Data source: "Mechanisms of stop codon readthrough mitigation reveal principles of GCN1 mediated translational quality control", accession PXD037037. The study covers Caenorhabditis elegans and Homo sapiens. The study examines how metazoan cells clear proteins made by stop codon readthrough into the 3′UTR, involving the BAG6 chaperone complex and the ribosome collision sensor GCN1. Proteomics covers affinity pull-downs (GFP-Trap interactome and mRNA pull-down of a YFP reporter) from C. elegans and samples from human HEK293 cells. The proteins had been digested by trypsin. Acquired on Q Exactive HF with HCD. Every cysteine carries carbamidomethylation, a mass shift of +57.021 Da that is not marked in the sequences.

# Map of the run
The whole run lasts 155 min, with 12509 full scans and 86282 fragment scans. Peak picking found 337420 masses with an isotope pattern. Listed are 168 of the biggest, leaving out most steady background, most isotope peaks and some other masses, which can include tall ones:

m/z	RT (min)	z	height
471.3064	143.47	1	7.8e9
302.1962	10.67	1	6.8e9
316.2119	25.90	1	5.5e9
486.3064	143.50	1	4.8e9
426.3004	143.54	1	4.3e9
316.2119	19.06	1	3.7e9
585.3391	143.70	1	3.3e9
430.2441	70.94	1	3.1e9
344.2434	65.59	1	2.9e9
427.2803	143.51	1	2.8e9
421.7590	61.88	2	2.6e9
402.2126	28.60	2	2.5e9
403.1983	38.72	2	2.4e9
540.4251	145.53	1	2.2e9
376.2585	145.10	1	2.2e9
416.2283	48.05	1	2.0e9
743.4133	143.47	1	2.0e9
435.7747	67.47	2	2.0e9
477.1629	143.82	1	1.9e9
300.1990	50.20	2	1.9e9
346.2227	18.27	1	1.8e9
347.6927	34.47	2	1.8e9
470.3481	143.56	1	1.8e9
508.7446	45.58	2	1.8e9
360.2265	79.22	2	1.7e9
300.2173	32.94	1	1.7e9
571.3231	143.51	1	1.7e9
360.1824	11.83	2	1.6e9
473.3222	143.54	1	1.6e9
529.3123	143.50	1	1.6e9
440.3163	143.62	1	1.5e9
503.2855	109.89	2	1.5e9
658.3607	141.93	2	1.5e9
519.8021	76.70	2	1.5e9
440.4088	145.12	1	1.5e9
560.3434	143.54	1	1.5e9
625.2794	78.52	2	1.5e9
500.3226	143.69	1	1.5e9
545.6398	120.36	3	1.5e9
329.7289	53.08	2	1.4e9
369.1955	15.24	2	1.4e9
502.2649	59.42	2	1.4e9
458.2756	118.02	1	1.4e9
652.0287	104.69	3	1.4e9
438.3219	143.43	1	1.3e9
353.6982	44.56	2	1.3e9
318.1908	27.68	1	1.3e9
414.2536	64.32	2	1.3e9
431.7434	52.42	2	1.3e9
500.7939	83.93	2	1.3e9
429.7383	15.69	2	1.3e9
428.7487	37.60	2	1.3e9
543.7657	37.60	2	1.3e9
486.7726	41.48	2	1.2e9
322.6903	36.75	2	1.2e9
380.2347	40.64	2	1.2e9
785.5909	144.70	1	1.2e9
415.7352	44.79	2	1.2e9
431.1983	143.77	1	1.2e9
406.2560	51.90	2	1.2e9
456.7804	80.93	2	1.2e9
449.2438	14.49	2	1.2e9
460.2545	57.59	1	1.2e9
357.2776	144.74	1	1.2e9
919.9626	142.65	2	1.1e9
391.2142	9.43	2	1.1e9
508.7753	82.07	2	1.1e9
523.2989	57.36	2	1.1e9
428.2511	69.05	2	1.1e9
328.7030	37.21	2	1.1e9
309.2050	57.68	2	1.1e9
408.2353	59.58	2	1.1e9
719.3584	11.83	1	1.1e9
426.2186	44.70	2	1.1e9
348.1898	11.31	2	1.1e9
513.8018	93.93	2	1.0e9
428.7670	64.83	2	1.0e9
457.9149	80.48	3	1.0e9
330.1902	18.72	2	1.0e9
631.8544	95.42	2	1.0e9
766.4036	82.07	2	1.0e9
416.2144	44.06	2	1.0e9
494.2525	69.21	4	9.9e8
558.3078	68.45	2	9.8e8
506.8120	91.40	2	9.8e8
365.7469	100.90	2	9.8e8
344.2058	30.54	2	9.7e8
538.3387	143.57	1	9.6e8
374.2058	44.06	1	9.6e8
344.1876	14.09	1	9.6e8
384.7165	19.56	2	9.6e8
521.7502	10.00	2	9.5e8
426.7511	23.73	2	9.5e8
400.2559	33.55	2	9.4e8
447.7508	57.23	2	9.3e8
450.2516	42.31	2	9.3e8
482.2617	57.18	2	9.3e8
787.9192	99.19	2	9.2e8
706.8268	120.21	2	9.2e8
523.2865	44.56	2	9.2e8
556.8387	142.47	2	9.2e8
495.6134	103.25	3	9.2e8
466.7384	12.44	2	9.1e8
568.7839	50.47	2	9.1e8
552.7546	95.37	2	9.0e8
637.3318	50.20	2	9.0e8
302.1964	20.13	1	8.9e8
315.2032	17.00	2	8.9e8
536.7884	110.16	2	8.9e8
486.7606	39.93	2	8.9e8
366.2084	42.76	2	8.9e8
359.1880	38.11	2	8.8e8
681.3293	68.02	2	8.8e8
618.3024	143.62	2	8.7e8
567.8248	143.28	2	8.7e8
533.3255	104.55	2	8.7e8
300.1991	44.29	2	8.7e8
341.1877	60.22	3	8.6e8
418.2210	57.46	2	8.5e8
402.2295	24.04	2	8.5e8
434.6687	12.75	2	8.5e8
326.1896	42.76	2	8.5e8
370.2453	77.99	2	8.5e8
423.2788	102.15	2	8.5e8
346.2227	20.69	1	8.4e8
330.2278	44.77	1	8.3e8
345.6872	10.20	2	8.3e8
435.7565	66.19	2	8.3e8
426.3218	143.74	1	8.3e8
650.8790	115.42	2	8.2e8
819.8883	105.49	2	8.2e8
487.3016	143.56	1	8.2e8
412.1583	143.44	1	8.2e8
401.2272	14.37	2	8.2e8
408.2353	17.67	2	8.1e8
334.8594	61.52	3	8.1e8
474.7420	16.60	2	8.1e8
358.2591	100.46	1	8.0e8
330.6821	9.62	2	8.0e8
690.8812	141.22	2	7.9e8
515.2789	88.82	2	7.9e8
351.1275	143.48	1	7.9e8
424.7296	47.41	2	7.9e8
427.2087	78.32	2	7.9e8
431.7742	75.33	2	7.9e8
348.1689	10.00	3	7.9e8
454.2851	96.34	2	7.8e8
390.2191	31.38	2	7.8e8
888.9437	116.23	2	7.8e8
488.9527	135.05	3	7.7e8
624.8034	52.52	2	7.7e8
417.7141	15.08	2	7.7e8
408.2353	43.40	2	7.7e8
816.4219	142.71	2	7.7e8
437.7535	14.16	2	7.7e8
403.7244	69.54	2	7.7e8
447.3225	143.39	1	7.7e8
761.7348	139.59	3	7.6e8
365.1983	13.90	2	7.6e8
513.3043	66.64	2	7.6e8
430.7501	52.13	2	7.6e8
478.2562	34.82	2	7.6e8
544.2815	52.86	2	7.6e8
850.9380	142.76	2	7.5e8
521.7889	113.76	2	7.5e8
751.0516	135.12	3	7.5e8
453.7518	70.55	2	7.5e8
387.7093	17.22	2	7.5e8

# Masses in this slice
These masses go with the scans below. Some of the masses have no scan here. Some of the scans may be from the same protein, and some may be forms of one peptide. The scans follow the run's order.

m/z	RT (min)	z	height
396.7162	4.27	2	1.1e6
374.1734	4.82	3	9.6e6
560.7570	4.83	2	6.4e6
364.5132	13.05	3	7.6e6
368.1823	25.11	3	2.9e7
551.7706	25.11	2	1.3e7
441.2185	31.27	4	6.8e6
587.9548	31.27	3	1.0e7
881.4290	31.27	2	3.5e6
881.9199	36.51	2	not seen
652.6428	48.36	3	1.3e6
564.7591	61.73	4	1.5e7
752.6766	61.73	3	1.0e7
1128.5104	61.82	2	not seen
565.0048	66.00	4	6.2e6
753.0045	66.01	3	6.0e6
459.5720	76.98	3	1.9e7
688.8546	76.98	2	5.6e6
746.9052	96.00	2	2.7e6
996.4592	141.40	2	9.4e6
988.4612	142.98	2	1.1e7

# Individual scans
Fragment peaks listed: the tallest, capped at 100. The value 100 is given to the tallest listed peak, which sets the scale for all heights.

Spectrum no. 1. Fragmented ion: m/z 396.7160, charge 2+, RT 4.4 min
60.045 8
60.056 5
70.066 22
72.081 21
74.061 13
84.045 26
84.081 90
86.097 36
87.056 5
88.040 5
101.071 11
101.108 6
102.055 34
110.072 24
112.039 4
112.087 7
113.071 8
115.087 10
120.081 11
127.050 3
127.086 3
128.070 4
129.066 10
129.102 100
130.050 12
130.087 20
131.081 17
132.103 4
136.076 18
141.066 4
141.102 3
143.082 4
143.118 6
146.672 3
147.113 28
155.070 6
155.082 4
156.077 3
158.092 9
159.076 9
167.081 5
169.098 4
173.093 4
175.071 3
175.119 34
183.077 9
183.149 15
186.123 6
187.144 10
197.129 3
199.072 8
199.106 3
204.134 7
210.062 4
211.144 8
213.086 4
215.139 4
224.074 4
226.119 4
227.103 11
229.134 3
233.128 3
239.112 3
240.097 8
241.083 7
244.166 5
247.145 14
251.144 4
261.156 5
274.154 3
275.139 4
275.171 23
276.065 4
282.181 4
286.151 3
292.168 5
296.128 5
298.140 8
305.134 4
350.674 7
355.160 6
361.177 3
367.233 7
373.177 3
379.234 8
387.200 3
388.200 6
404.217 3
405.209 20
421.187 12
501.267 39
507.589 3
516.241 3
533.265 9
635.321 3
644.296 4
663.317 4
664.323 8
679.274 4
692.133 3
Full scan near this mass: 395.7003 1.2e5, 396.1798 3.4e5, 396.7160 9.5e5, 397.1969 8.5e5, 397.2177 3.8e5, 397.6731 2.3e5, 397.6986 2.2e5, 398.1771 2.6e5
Explained peaks: {"70.07": "imm P", "84.05": "imm E-H2O", "84.08": "imm K-NH3", "101.11": "a1", "102.06": "imm E", "129.10": "y1-H2O", "130.09": "y1-NH3", "136.08": "imm Y", "147.11": "y1", "186.12": "y2-H2O", "204.13": "y2", "274.15": "b2-H2O", "275.14": "b2-NH3", "275.17": "y3", "286.15": "b5-H2O++", "292.17": "b2", "388.20": "p-NH3++", "404.22": "y4", "501.27": "y5", "664.32": "y6"}
Candidate peptides: {"KYPEAGK": "99%"}

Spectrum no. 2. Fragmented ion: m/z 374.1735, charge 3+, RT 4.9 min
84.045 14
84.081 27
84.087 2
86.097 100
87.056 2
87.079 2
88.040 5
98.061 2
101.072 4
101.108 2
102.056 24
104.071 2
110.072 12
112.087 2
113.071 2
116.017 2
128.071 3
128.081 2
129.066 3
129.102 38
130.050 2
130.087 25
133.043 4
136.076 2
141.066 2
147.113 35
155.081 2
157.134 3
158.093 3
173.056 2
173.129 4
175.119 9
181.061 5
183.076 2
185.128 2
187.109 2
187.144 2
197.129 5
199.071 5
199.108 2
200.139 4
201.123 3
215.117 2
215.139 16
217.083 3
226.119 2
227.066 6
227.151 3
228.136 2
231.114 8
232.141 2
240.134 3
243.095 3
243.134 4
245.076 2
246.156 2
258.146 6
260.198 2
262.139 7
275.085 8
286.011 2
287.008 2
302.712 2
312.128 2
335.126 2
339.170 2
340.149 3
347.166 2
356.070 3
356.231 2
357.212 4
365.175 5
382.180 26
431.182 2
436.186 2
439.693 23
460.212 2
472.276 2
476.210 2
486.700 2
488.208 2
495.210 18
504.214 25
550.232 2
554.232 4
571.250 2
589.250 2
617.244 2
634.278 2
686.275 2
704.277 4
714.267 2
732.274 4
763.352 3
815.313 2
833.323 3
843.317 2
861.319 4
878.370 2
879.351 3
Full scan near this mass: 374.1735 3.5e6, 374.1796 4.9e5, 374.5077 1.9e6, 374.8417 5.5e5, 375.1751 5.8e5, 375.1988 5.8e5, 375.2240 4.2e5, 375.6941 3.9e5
Explained peaks: {"84.05": "imm E-H2O", "84.08": "imm K-NH3", "86.10": "imm L/I", "87.06": "imm N", "88.04": "imm D", "101.11": "imm K", "102.06": "imm E", "112.09": "imm R-NH3", "129.10": "y1-H2O", "130.09": "y1-NH3", "133.04": "imm C(cam)", "147.11": "y1", "173.06": "int(DG)", "215.14": "a2", "217.08": "int(ED-CO)", "227.07": "int(ED-H2O)", "243.13": "b2", "245.08": "int(ED)", "258.15": "y2-H2O", "340.15": "b3-H2O", "382.18": "y6++", "431.18": "y7-NH3++", "436.19": "y3", "439.69": "y7++", "495.21": "y8-H2O++", "504.21": "y8++", "550.23": "y4", "763.35": "y6"}
Candidate peptides: {"LEDGRNCEK": "99%"}

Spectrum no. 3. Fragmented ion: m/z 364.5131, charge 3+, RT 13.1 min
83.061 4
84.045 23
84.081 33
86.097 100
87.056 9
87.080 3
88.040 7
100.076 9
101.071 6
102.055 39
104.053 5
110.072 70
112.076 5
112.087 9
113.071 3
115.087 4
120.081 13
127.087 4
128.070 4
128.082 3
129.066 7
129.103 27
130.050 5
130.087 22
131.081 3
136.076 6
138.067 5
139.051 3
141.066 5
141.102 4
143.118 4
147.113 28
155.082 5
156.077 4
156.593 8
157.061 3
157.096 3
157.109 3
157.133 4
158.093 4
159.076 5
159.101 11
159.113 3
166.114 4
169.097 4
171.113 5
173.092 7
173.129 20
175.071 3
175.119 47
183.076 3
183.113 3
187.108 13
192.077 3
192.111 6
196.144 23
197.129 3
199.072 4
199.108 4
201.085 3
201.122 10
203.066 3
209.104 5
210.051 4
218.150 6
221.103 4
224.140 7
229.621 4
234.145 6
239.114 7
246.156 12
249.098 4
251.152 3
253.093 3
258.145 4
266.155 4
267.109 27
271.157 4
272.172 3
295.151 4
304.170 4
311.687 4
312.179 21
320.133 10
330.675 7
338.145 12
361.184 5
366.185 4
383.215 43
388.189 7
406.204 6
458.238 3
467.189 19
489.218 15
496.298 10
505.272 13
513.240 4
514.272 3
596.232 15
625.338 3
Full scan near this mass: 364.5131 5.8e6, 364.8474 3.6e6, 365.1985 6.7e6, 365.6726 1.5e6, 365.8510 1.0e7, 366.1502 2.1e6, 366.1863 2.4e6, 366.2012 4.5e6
Explained peaks: {"84.05": "imm E-H2O", "86.10": "imm L/I", "102.06": "imm E", "110.07": "imm H", "112.09": "imm R-NH3", "156.59": "y2++", "157.10": "y2++ M+1", "157.11": "y1-H2O", "158.09": "y1-NH3", "175.12": "y1", "192.11": "y3++", "209.10": "int(AH)", "239.11": "a2", "249.10": "b2-H2O", "267.11": "b2", "295.15": "y2-NH3", "304.17": "y5-H2O++", "312.18": "y2", "320.13": "b3-H2O", "338.15": "b3", "366.19": "y3-NH3", "383.22": "y3", "467.19": "b4", "496.30": "y4", "596.23": "b5", "625.34": "y5"}
Candidate peptides: {"HEAEELAHR": "99%"}

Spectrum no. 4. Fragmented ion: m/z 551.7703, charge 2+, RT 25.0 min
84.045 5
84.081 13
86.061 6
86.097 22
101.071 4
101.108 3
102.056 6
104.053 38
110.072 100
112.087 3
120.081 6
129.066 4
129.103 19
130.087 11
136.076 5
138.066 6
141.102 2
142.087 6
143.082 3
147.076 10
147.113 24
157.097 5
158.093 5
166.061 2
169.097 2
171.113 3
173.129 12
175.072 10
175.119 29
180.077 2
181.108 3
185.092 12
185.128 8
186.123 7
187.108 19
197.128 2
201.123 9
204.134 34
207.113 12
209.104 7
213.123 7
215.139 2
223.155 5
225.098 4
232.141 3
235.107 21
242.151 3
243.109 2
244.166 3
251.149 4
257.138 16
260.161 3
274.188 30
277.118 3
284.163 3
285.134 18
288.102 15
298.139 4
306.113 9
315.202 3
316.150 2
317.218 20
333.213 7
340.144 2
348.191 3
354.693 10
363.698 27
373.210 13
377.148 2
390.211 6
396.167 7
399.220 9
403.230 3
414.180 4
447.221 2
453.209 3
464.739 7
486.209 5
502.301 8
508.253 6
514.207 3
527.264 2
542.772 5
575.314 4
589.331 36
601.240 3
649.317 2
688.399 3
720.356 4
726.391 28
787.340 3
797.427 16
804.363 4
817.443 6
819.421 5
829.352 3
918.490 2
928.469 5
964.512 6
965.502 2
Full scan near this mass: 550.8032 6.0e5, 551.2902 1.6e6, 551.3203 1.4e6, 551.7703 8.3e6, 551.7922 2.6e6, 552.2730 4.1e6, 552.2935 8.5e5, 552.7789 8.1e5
Explained peaks: {"84.05": "imm E-H2O", "102.06": "imm E", "104.05": "imm M", "110.07": "imm H", "112.09": "imm R-NH3", "147.08": "a2", "158.09": "y1-NH3", "169.10": "int(SV-H2O)", "175.07": "b2", "175.12": "y1", "181.11": "int(AH-CO)", "187.11": "int(SV)", "209.10": "int(AH)", "225.10": "int(HS)", "274.19": "y2", "288.10": "b3-H2O", "298.14": "int(SVE-H2O)", "306.11": "b3", "316.15": "int(SVE)", "340.14": "int(MAH)", "354.69": "y6-H2O++", "363.70": "y6++", "377.15": "b4", "390.21": "y7-H2O++", "399.22": "y7++", "403.23": "y3", "453.21": "int(HSVE)", "464.74": "y8++", "502.30": "y4", "508.25": "y9++", "514.21": "b5", "589.33": "y5", "601.24": "b6", "726.39": "y6", "797.43": "y7", "829.35": "b8", "928.47": "y8"}
Candidate peptides: {"SSMAHSVEVR": "99%"}

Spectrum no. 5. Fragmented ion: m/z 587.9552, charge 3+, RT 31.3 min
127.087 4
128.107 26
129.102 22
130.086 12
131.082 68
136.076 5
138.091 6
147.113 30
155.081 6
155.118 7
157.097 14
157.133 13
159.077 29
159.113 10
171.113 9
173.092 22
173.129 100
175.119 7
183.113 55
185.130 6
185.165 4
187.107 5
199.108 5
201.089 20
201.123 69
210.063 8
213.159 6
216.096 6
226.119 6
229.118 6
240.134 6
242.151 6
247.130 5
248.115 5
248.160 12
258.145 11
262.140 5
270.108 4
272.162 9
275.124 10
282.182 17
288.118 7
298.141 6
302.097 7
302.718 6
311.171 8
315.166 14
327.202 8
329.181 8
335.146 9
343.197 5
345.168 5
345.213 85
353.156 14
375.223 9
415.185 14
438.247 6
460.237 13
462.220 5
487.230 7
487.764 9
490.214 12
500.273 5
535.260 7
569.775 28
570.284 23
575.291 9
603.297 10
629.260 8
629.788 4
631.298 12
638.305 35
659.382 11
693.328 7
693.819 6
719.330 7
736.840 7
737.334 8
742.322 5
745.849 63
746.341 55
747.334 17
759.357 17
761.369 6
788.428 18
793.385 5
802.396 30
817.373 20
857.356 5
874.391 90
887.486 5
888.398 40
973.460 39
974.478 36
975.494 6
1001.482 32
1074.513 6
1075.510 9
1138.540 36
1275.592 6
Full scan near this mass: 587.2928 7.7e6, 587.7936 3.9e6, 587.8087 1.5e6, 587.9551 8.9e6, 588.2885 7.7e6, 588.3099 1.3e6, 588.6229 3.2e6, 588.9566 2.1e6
Explained peaks: {"131.08": "a2", "159.08": "b2", "201.09": "y2-NH3", "272.16": "b3", "298.14": "y3-NH3", "311.17": "int(ISQ-H2O)", "315.17": "y3", "329.18": "int(ISQ)", "335.15": "int(SQH-H2O)", "353.16": "int(SQH)", "490.21": "int(SQHH)", "535.26": "y13+++", "569.78": "y9++", "629.79": "y10-NH3++", "631.30": "y5", "638.31": "y10++", "693.33": "y11-H2O++", "693.82": "y11-NH3++", "736.84": "y12-H2O++", "737.33": "y12-NH3++", "745.85": "y12++", "759.36": "y6", "761.37": "b7", "793.39": "y13-H2O++", "802.40": "y13++", "888.40": "y7", "1001.48": "y8", "1138.54": "y9", "1275.59": "y10"}
Candidate peptides: {"SAISQHHIEQCRPQA": "99%"}

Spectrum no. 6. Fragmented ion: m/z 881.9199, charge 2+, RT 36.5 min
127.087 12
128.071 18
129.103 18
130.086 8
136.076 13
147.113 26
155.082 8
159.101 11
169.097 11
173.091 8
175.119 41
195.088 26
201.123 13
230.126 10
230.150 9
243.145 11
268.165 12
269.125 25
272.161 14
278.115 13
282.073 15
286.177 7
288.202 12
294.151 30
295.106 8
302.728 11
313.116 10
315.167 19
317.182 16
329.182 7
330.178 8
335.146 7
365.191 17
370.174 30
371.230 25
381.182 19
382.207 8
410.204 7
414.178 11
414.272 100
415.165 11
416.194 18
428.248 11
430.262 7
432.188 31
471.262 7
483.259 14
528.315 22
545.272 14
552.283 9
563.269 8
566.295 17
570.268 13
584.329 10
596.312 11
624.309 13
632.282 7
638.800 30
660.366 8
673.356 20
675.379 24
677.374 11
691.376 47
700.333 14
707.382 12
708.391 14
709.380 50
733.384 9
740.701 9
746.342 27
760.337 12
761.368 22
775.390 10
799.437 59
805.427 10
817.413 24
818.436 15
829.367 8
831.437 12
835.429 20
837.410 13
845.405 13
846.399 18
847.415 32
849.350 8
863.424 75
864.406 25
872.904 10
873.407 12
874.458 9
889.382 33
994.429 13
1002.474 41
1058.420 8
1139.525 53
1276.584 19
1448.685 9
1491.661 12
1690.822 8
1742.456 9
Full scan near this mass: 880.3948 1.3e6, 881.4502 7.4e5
Compared with scan 5, this peptide measures about 0.98 Da heavier. Shared peaks include scan 5's b3, b7 and y3. Shifted by that mass, divided by the ion's charge: that scan's y6 to 760.34, y7 to 889.38, y8 to 1002.47, y9 to 1139.53, y9++ to 570.27.
Explained peaks: {"272.16": "b3", "315.17": "y3", "329.18": "int(ISQ)", "381.18": "b7++", "471.26": "y4", "570.27": "y9++", "596.31": "a6", "624.31": "b6", "638.80": "y10++", "746.34": "y12++", "760.34": "y6", "761.37": "b7", "837.41": "b14++", "872.90": "p-H2O++", "873.41": "p-NH3++", "874.46": "b8", "889.38": "y7", "1002.47": "y8", "1139.53": "y9", "1276.58": "y10", "1448.69": "b12", "1491.66": "y12"}
Candidate peptides: {"SAISQHHIEQ[+0.9840]CRPQA": "90%", "SAISQHHIEQCRPQ[+0.9840]A": "10%"}
Positional isomers that this scan does not fully resolve.

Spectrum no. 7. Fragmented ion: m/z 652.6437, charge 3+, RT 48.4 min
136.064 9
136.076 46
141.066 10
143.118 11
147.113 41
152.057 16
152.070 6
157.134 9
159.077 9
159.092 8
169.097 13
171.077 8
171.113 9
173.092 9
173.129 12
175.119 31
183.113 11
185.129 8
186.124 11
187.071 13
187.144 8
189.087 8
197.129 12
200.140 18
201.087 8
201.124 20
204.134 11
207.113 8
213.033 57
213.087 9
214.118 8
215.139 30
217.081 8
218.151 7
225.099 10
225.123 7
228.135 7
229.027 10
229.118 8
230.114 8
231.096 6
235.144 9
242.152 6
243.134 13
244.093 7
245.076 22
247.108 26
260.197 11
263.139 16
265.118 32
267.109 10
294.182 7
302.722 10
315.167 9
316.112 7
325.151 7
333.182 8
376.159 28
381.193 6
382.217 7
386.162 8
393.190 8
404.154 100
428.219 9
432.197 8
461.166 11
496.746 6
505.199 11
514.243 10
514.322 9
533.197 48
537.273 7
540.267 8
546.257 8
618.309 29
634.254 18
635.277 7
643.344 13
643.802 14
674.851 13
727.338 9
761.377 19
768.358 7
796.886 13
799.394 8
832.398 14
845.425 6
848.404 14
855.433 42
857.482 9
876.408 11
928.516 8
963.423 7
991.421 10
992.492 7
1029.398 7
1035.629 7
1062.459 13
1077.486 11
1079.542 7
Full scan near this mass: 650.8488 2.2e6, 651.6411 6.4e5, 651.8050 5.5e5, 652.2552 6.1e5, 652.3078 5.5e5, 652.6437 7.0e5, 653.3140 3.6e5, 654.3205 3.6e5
Explained peaks: {"136.08": "imm Y", "147.11": "y1", "265.12": "a2", "316.11": "int(ADE)", "428.22": "y7++", "461.17": "b4-H2O", "496.75": "y8++", "540.27": "y9++", "618.31": "y11++", "643.34": "y5", "674.85": "y12++", "796.89": "y14++", "832.40": "y15++", "855.43": "y7", "992.49": "y8"}
Candidate peptides: {"EYADEIGVSHPDEPNRK": "99%"}

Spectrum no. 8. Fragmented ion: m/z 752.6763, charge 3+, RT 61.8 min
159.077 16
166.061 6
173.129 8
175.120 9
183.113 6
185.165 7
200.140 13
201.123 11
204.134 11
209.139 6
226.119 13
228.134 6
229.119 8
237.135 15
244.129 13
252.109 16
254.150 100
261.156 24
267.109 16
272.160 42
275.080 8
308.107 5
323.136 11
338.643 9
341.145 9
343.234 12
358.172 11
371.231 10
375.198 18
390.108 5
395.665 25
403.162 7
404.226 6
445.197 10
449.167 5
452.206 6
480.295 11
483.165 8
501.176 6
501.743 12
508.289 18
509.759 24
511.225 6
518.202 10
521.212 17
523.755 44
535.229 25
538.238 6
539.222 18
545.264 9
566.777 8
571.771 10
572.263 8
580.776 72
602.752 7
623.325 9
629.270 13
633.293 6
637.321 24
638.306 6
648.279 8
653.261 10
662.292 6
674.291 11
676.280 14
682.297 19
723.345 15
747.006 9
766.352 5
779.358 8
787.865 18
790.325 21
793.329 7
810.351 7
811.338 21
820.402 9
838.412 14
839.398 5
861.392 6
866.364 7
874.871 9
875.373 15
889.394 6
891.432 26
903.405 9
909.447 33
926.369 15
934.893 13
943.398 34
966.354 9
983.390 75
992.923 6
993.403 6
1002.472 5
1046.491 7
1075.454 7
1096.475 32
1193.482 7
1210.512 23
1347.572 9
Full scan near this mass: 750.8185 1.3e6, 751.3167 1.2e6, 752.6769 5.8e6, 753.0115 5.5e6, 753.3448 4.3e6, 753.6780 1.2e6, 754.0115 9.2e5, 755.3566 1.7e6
Explained peaks: {"159.08": "b2", "173.13": "int(SL-CO)", "183.11": "int(SL-H2O)", "200.14": "int(NI-CO)", "201.12": "int(SL)", "209.14": "int(VH-CO)", "228.13": "int(NI)", "237.14": "int(VH)", "244.13": "y2-NH3", "252.11": "int(HN)", "254.15": "b3-H2O", "261.16": "y2", "267.11": "int(HE)", "272.16": "b3", "275.08": "int(CN)", "308.11": "int(FC)", "343.23": "a4", "358.17": "y3-NH3", "371.23": "b4", "375.20": "y3", "449.17": "int(GDEF)", "480.30": "a5", "508.29": "b5", "518.20": "y4-NH3", "523.76": "b10++", "535.23": "y4", "571.77": "b11-H2O++", "572.26": "b11-NH3++", "580.78": "b11++", "662.29": "y17+++", "674.29": "y11++", "682.30": "y5", "723.35": "b14++", "747.01": "p-NH3+++", "779.36": "b15-NH3++", "787.87": "b15++", "793.33": "y6-H2O", "810.35": "y14++", "811.34": "y6", "820.40": "b8-H2O", "838.41": "b8", "861.39": "b16++", "866.36": "y15-NH3++", "874.87": "y15++", "875.37": "y15++ M+1", "891.43": "b9-H2O", "909.45": "b9", "926.37": "y7", "934.89": "y16-NH3++", "943.40": "y16++", "966.35": "y8-NH3", "983.39": "y8", "992.92": "y17++", "1046.49": "b10", "1096.48": "y9", "1193.48": "y10-NH3", "1210.51": "y10", "1347.57": "y11"}
Candidate peptides: {"ASLVHENSAHNIGDEFCNNK": "99%"}

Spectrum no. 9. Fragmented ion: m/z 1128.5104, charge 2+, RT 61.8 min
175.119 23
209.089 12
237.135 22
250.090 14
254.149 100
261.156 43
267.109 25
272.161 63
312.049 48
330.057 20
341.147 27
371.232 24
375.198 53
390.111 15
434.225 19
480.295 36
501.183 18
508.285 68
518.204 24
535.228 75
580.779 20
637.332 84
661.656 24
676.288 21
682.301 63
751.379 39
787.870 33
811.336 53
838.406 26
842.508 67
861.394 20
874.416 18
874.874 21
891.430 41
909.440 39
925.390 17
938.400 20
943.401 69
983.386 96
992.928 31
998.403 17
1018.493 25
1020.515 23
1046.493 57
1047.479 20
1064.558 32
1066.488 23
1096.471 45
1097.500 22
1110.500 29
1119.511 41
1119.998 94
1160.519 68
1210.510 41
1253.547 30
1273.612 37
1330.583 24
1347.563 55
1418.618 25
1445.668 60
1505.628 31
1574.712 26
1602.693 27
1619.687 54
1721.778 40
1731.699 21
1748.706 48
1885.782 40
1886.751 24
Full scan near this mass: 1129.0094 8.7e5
Same neutral mass as scan 8, at another charge and at about the same time. Recurring here: scan 8's y6, y8, y9, y10, y11, y15++, y16++ and y17++.
Explained peaks: {"237.14": "int(VH)", "254.15": "b3-H2O", "261.16": "y2", "267.11": "int(HE)", "272.16": "b3", "371.23": "b4", "375.20": "y3", "480.30": "a5", "508.29": "b5", "518.20": "y4-NH3", "535.23": "y4", "580.78": "b11++", "637.33": "b6", "682.30": "y5", "751.38": "b7", "787.87": "b15++", "811.34": "y6", "838.41": "b8", "861.39": "b16++", "874.87": "y15++", "891.43": "b9-H2O", "909.44": "b9", "943.40": "y16++", "983.39": "y8", "992.93": "y17++", "1046.49": "b10", "1096.47": "y9", "1119.51": "p-H2O++", "1120.00": "p-NH3++", "1210.51": "y10", "1273.61": "b12", "1347.56": "y11", "1418.62": "y12", "1445.67": "b14", "1505.63": "y13", "1574.71": "b15", "1619.69": "y14", "1721.78": "b16", "1731.70": "y15-NH3", "1748.71": "y15", "1885.78": "y16"}
Candidate peptides: {"ASLVHENSAHNIGDEFCNNK": "99%"}

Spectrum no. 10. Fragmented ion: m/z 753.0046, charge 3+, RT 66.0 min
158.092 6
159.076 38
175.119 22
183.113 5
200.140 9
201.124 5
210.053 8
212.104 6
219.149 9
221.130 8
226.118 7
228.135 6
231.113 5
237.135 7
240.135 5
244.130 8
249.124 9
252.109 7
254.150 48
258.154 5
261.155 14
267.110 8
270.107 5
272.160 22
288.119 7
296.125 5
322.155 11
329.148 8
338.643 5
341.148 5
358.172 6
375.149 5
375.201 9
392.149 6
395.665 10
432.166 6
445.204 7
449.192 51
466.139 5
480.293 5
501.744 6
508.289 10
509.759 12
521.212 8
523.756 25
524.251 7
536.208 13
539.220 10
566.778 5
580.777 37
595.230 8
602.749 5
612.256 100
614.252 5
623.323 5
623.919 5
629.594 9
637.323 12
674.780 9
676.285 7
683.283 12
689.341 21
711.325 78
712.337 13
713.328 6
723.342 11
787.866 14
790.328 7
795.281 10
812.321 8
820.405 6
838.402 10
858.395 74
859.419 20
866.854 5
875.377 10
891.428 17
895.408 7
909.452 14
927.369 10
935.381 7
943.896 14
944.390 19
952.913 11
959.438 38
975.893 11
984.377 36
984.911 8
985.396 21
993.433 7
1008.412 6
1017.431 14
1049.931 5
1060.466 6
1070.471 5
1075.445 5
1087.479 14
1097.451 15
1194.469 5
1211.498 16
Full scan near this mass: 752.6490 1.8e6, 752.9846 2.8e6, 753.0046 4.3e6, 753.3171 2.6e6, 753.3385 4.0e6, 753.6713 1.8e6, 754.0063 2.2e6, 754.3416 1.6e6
Compared with scan 8, the neutral mass is about 0.98 Da heavier. Recurring here: scan 8's b5, b8, b9, b10++, b11++, b14++, b15++ and y2. Shifted by that mass: scan 8's y4 to 536.21, y5 to 683.28, y6 to 812.32, y7 to 927.37, y8 to 984.38.
Explained peaks: {"159.08": "b2", "244.13": "y2-NH3", "254.15": "b3-H2O", "261.16": "y2", "272.16": "b3", "358.17": "y3-H2O", "392.15": "int(DEF)", "480.29": "a5", "508.29": "b5", "523.76": "b10++", "536.21": "y4", "580.78": "b11++", "637.32": "b6", "674.78": "y11++", "683.28": "y5", "723.34": "b14++", "787.87": "b15++", "812.32": "y6", "820.41": "b8-H2O", "838.40": "b8", "866.85": "y15-NH3++", "875.38": "y15++", "891.43": "b9-H2O", "909.45": "b9", "927.37": "y7", "935.38": "y16-NH3++", "943.90": "y16++", "944.39": "y16++ M+1", "984.38": "y8", "984.91": "y17-NH3++", "993.43": "y17++", "1097.45": "y9", "1194.47": "y10-NH3", "1211.50": "y10"}
Candidate peptides: {"ASLVHENSAHNIGDEFCN[+0.9840]NK": "95%"}

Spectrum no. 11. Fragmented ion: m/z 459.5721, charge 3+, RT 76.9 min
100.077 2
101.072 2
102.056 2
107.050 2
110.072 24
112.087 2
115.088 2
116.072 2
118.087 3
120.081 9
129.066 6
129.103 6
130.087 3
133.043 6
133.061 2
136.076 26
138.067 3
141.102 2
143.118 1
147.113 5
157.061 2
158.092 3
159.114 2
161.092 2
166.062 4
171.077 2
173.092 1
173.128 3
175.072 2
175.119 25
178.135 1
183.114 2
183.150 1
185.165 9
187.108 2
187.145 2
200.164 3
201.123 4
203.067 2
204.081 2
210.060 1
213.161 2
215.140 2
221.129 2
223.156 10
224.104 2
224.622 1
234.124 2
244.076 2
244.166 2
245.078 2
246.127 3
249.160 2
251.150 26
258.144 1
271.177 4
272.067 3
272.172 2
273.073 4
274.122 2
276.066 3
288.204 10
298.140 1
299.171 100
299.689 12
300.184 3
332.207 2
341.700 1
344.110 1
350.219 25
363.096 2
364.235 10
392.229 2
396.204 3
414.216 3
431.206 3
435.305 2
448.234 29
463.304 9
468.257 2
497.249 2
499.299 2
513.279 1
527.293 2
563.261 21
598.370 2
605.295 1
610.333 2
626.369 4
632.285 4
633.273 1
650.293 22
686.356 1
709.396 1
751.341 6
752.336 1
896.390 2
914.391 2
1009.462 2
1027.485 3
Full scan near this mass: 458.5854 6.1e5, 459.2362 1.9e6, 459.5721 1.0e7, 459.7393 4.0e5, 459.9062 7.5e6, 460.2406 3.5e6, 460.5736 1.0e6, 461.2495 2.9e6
Explained peaks: {"110.07": "imm H", "112.09": "imm R-NH3", "133.04": "imm C(cam)", "136.08": "imm Y", "158.09": "y1-NH3", "175.07": "int(SD-CO)", "175.12": "y1", "185.17": "a2", "203.07": "int(SD)", "213.16": "b2", "223.16": "int(LH-CO)", "224.62": "y3++", "246.13": "int(CL-CO)", "251.15": "int(LH)", "271.18": "y2-NH3", "274.12": "int(CL)", "276.07": "int(DC)", "288.20": "y2", "332.21": "b3-H2O", "350.22": "b3", "363.10": "int(SDC)", "364.24": "int(LHL)", "414.22": "int(HLY)", "431.21": "y3-NH3", "435.31": "a4", "448.23": "y3", "463.30": "b4", "563.26": "y4", "598.37": "a5", "626.37": "b5", "632.29": "y5-H2O", "633.27": "y5-NH3", "650.29": "y5", "751.34": "y6", "896.39": "y7-H2O", "1027.49": "y8"}
Candidate peptides: {"VLHLYTSDCLR": "99%"}

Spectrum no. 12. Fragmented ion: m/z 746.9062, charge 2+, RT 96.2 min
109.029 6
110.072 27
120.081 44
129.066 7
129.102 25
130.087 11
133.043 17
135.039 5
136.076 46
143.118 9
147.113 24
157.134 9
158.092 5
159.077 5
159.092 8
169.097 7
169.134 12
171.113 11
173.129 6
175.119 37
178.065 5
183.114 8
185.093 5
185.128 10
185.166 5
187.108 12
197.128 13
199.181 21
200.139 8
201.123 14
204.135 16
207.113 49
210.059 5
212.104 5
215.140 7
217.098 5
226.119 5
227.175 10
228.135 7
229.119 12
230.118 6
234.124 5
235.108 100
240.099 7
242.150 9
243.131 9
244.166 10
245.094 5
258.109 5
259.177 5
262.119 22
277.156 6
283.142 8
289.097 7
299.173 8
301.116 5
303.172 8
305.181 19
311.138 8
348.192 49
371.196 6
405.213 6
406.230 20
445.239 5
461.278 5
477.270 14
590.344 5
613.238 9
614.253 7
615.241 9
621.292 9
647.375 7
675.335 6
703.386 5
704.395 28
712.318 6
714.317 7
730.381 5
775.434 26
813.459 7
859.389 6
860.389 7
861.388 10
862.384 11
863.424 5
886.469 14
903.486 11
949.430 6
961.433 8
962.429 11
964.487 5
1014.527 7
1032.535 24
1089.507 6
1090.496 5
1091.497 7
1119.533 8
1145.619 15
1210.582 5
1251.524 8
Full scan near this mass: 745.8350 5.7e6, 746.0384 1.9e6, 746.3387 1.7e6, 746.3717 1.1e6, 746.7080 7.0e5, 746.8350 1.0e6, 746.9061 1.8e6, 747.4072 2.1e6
Explained peaks: {"129.07": "int(AG)", "129.10": "y1-H2O", "130.09": "y1-NH3", "136.08": "imm Y", "143.12": "int(GL-CO)", "147.11": "y1", "157.13": "int(LA-CO)", "159.08": "int(TG)", "171.11": "int(GL)", "185.13": "int(LA)", "187.11": "y2-NH3", "199.18": "int(II-CO)", "204.14": "y2", "207.11": "a2", "217.10": "b2-H2O", "227.18": "int(II)", "228.14": "int(GGL)", "235.11": "b2", "240.10": "int(EQ-H2O)", "242.15": "int(GLA)", "258.11": "int(EQ)", "277.16": "int(YI)", "299.17": "int(AGGL)", "305.18": "y3", "348.19": "b3", "371.20": "int(IEQ)", "406.23": "y4", "461.28": "b4", "477.27": "y5", "590.34": "y6", "647.38": "y7", "704.40": "y8", "775.43": "y9", "886.47": "y10-NH3", "903.49": "y10", "1014.53": "y11-H2O", "1032.54": "y11", "1145.62": "y12"}
Candidate peptides: {"AYIIEQAGGLATTGK": "99%"}

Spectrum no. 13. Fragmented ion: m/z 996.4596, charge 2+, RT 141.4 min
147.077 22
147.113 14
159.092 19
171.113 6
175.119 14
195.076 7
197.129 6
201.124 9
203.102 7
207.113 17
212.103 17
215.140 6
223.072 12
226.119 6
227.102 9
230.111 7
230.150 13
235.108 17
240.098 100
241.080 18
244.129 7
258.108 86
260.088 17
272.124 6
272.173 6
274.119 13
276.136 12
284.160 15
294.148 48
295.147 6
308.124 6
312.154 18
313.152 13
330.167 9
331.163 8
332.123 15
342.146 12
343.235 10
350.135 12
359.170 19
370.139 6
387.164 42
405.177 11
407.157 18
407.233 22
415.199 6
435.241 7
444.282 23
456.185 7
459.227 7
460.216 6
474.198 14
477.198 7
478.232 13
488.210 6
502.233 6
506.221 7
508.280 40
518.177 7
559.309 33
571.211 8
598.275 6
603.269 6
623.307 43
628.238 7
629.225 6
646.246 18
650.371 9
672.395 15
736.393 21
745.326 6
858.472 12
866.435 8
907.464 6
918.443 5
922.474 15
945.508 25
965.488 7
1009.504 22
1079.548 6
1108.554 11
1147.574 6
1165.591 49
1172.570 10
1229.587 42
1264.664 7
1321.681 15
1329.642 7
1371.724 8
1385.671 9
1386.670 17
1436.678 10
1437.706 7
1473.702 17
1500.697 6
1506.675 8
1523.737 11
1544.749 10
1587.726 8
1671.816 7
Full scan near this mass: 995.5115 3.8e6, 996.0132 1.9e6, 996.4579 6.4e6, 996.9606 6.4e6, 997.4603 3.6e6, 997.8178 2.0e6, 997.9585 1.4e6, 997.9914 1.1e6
Explained peaks: {"147.11": "y1", "159.09": "imm W", "197.13": "int(TL-H2O)", "207.11": "int(FS-CO)", "215.14": "int(TL)", "230.11": "a2", "230.15": "y2-CH4SO", "235.11": "int(FS)", "240.10": "b2-H2O", "241.08": "b2-NH3", "258.11": "b2", "260.09": "int(SDG)", "272.12": "int(DGV)", "274.12": "int(SW)", "276.14": "y2-H2O", "294.15": "y2", "308.12": "int(GYS)", "312.15": "int(IDT-H2O)", "330.17": "int(IDT)", "332.12": "int(FSD-H2O)", "343.24": "y3-CH4SO", "350.14": "int(FSD)", "387.16": "b3-H2O", "405.18": "b3", "407.16": "int(FSDG)", "407.23": "y3", "415.20": "int(WID)", "444.28": "y4-CH4SO", "474.20": "b4-H2O", "477.20": "int(DTLM[+15.9949])", "502.23": "int(SWID)", "508.28": "y4", "559.31": "y5-CH4SO", "623.31": "y5", "646.25": "b6-H2O", "672.40": "y6-CH4SO", "736.39": "y6", "858.47": "y7-CH4SO", "922.47": "y7", "945.51": "y8-CH4SO", "1009.50": "y8", "1165.59": "y10-CH4SO", "1172.57": "y9", "1229.59": "y10", "1264.66": "y11-CH4SO", "1321.68": "y12-CH4SO", "1385.67": "y12", "1500.70": "y13", "1523.74": "y14-CH4SO", "1587.73": "y14"}
Candidate peptides: {"EQFSDGVGYSWIDTLM[+15.9949]K": "99%"}

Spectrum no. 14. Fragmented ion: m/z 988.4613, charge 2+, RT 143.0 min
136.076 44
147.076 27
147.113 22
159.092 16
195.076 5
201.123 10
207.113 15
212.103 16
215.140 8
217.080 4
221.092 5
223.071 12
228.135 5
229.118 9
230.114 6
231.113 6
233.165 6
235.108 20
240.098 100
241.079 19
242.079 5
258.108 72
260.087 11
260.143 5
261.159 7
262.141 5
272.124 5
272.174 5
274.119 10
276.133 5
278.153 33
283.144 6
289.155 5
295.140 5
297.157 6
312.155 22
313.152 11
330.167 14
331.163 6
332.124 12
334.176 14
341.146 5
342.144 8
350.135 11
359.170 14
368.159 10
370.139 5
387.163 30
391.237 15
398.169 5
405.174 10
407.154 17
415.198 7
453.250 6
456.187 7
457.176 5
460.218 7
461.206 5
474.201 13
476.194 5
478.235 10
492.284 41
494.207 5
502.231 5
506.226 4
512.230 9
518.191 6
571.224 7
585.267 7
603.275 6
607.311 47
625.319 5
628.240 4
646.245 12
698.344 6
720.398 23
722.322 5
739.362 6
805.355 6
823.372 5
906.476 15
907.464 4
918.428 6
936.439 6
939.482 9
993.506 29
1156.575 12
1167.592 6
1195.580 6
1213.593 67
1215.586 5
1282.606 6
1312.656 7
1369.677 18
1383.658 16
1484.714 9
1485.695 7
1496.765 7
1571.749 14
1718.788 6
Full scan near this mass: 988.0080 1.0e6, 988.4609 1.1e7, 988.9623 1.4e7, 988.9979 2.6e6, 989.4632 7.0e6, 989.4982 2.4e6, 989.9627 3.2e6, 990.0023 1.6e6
Relative to scan 13, this peptide measures about 16.00 Da lighter. Recurring here: that scan's b2, b3 and y1. Shifted by that mass: scan 13's y2 to 278.15, y3 to 391.24, y4 to 492.28, y5 to 607.31, y6 to 720.40.
Explained peaks: {"136.08": "imm Y", "147.11": "y1", "159.09": "imm W", "201.12": "int(ID-CO)", "207.11": "int(FS-CO)", "215.14": "int(TL)", "217.08": "int(DT)", "221.09": "int(GY)", "229.12": "int(ID)", "230.11": "a2", "235.11": "int(FS)", "240.10": "b2-H2O", "241.08": "b2-NH3", "242.08": "int(SDG-H2O)", "258.11": "b2", "260.09": "int(SDG)", "260.14": "y2-H2O", "272.12": "int(DGV)", "274.12": "int(SW)", "276.13": "int(QF)", "278.15": "y2", "312.16": "int(IDT-H2O)", "330.17": "int(IDT)", "332.12": "int(FSD-H2O)", "350.14": "int(FSD)", "387.16": "b3-H2O", "391.24": "y3", "405.17": "b3", "407.15": "int(FSDG)", "415.20": "int(WID)", "461.21": "int(DTLM)", "474.20": "b4-H2O", "492.28": "y4", "494.21": "int(GYSW)", "502.23": "int(SWID)", "607.31": "y5", "646.25": "b6-H2O", "720.40": "y6", "906.48": "y7", "993.51": "y8", "1156.58": "y9", "1195.58": "y10-H2O", "1213.59": "y10", "1312.66": "y11", "1369.68": "y12", "1484.71": "y13", "1571.75": "y14", "1718.79": "y15"}
Candidate peptides: {"EQFSDGVGYSWIDTLMK": "99%"}

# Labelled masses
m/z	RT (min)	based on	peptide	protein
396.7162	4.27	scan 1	KYPEAGK	fbp-1
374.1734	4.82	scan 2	LEDGRNCEK	asns-2
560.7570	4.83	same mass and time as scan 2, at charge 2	LEDGRNCEK	asns-2
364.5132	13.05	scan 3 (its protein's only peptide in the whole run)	HEAEELAHR	ras-1 (rests on one peptide)
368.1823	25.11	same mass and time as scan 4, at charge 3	SSMAHSVEVR	asns-2
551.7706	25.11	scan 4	SSMAHSVEVR	asns-2
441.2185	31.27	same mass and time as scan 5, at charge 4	SAISQHHIEQCRPQA	asns-2
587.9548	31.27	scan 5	SAISQHHIEQCRPQA	asns-2
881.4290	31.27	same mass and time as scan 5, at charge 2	SAISQHHIEQCRPQA	asns-2
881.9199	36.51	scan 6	SAISQHHIEQ[+0.9840]CRPQA (site uncertain)	asns-2
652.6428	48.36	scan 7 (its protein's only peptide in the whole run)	EYADEIGVSHPDEPNRK	lotr-1 (rests on one peptide)
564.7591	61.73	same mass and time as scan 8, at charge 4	ASLVHENSAHNIGDEFCNNK	asns-2
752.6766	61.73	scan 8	ASLVHENSAHNIGDEFCNNK	asns-2
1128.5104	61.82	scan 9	ASLVHENSAHNIGDEFCNNK	asns-2
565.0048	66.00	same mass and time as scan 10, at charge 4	ASLVHENSAHNIGDEFCN[+0.9840]NK	asns-2
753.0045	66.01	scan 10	ASLVHENSAHNIGDEFCN[+0.9840]NK	asns-2
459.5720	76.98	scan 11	VLHLYTSDCLR	asns-2
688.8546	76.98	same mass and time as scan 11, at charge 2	VLHLYTSDCLR	asns-2
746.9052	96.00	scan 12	AYIIEQAGGLATTGK	fbp-1
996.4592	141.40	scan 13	EQFSDGVGYSWIDTLM[+15.9949]K	asns-2
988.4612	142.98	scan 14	EQFSDGVGYSWIDTLMK	asns-2

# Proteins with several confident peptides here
- Scans 1 and 12: 2 peptides of Fructose-1,6-bisphosphatase isozyme 2 (fbp-1, G5EBJ7). These scans cover residues 236-242 and 290-304 of its 341 residues.
- Scans 2, 4, 5, 6, 8, 9, 10, 11, 13 and 14: 6 peptides of Asparagine synthetase [glutamine-hydrolyzing] (asns-2, Q21463). These scans cover residues 371-381, 385-394, 419-427, 452-468 and 533-567 of its 567 residues.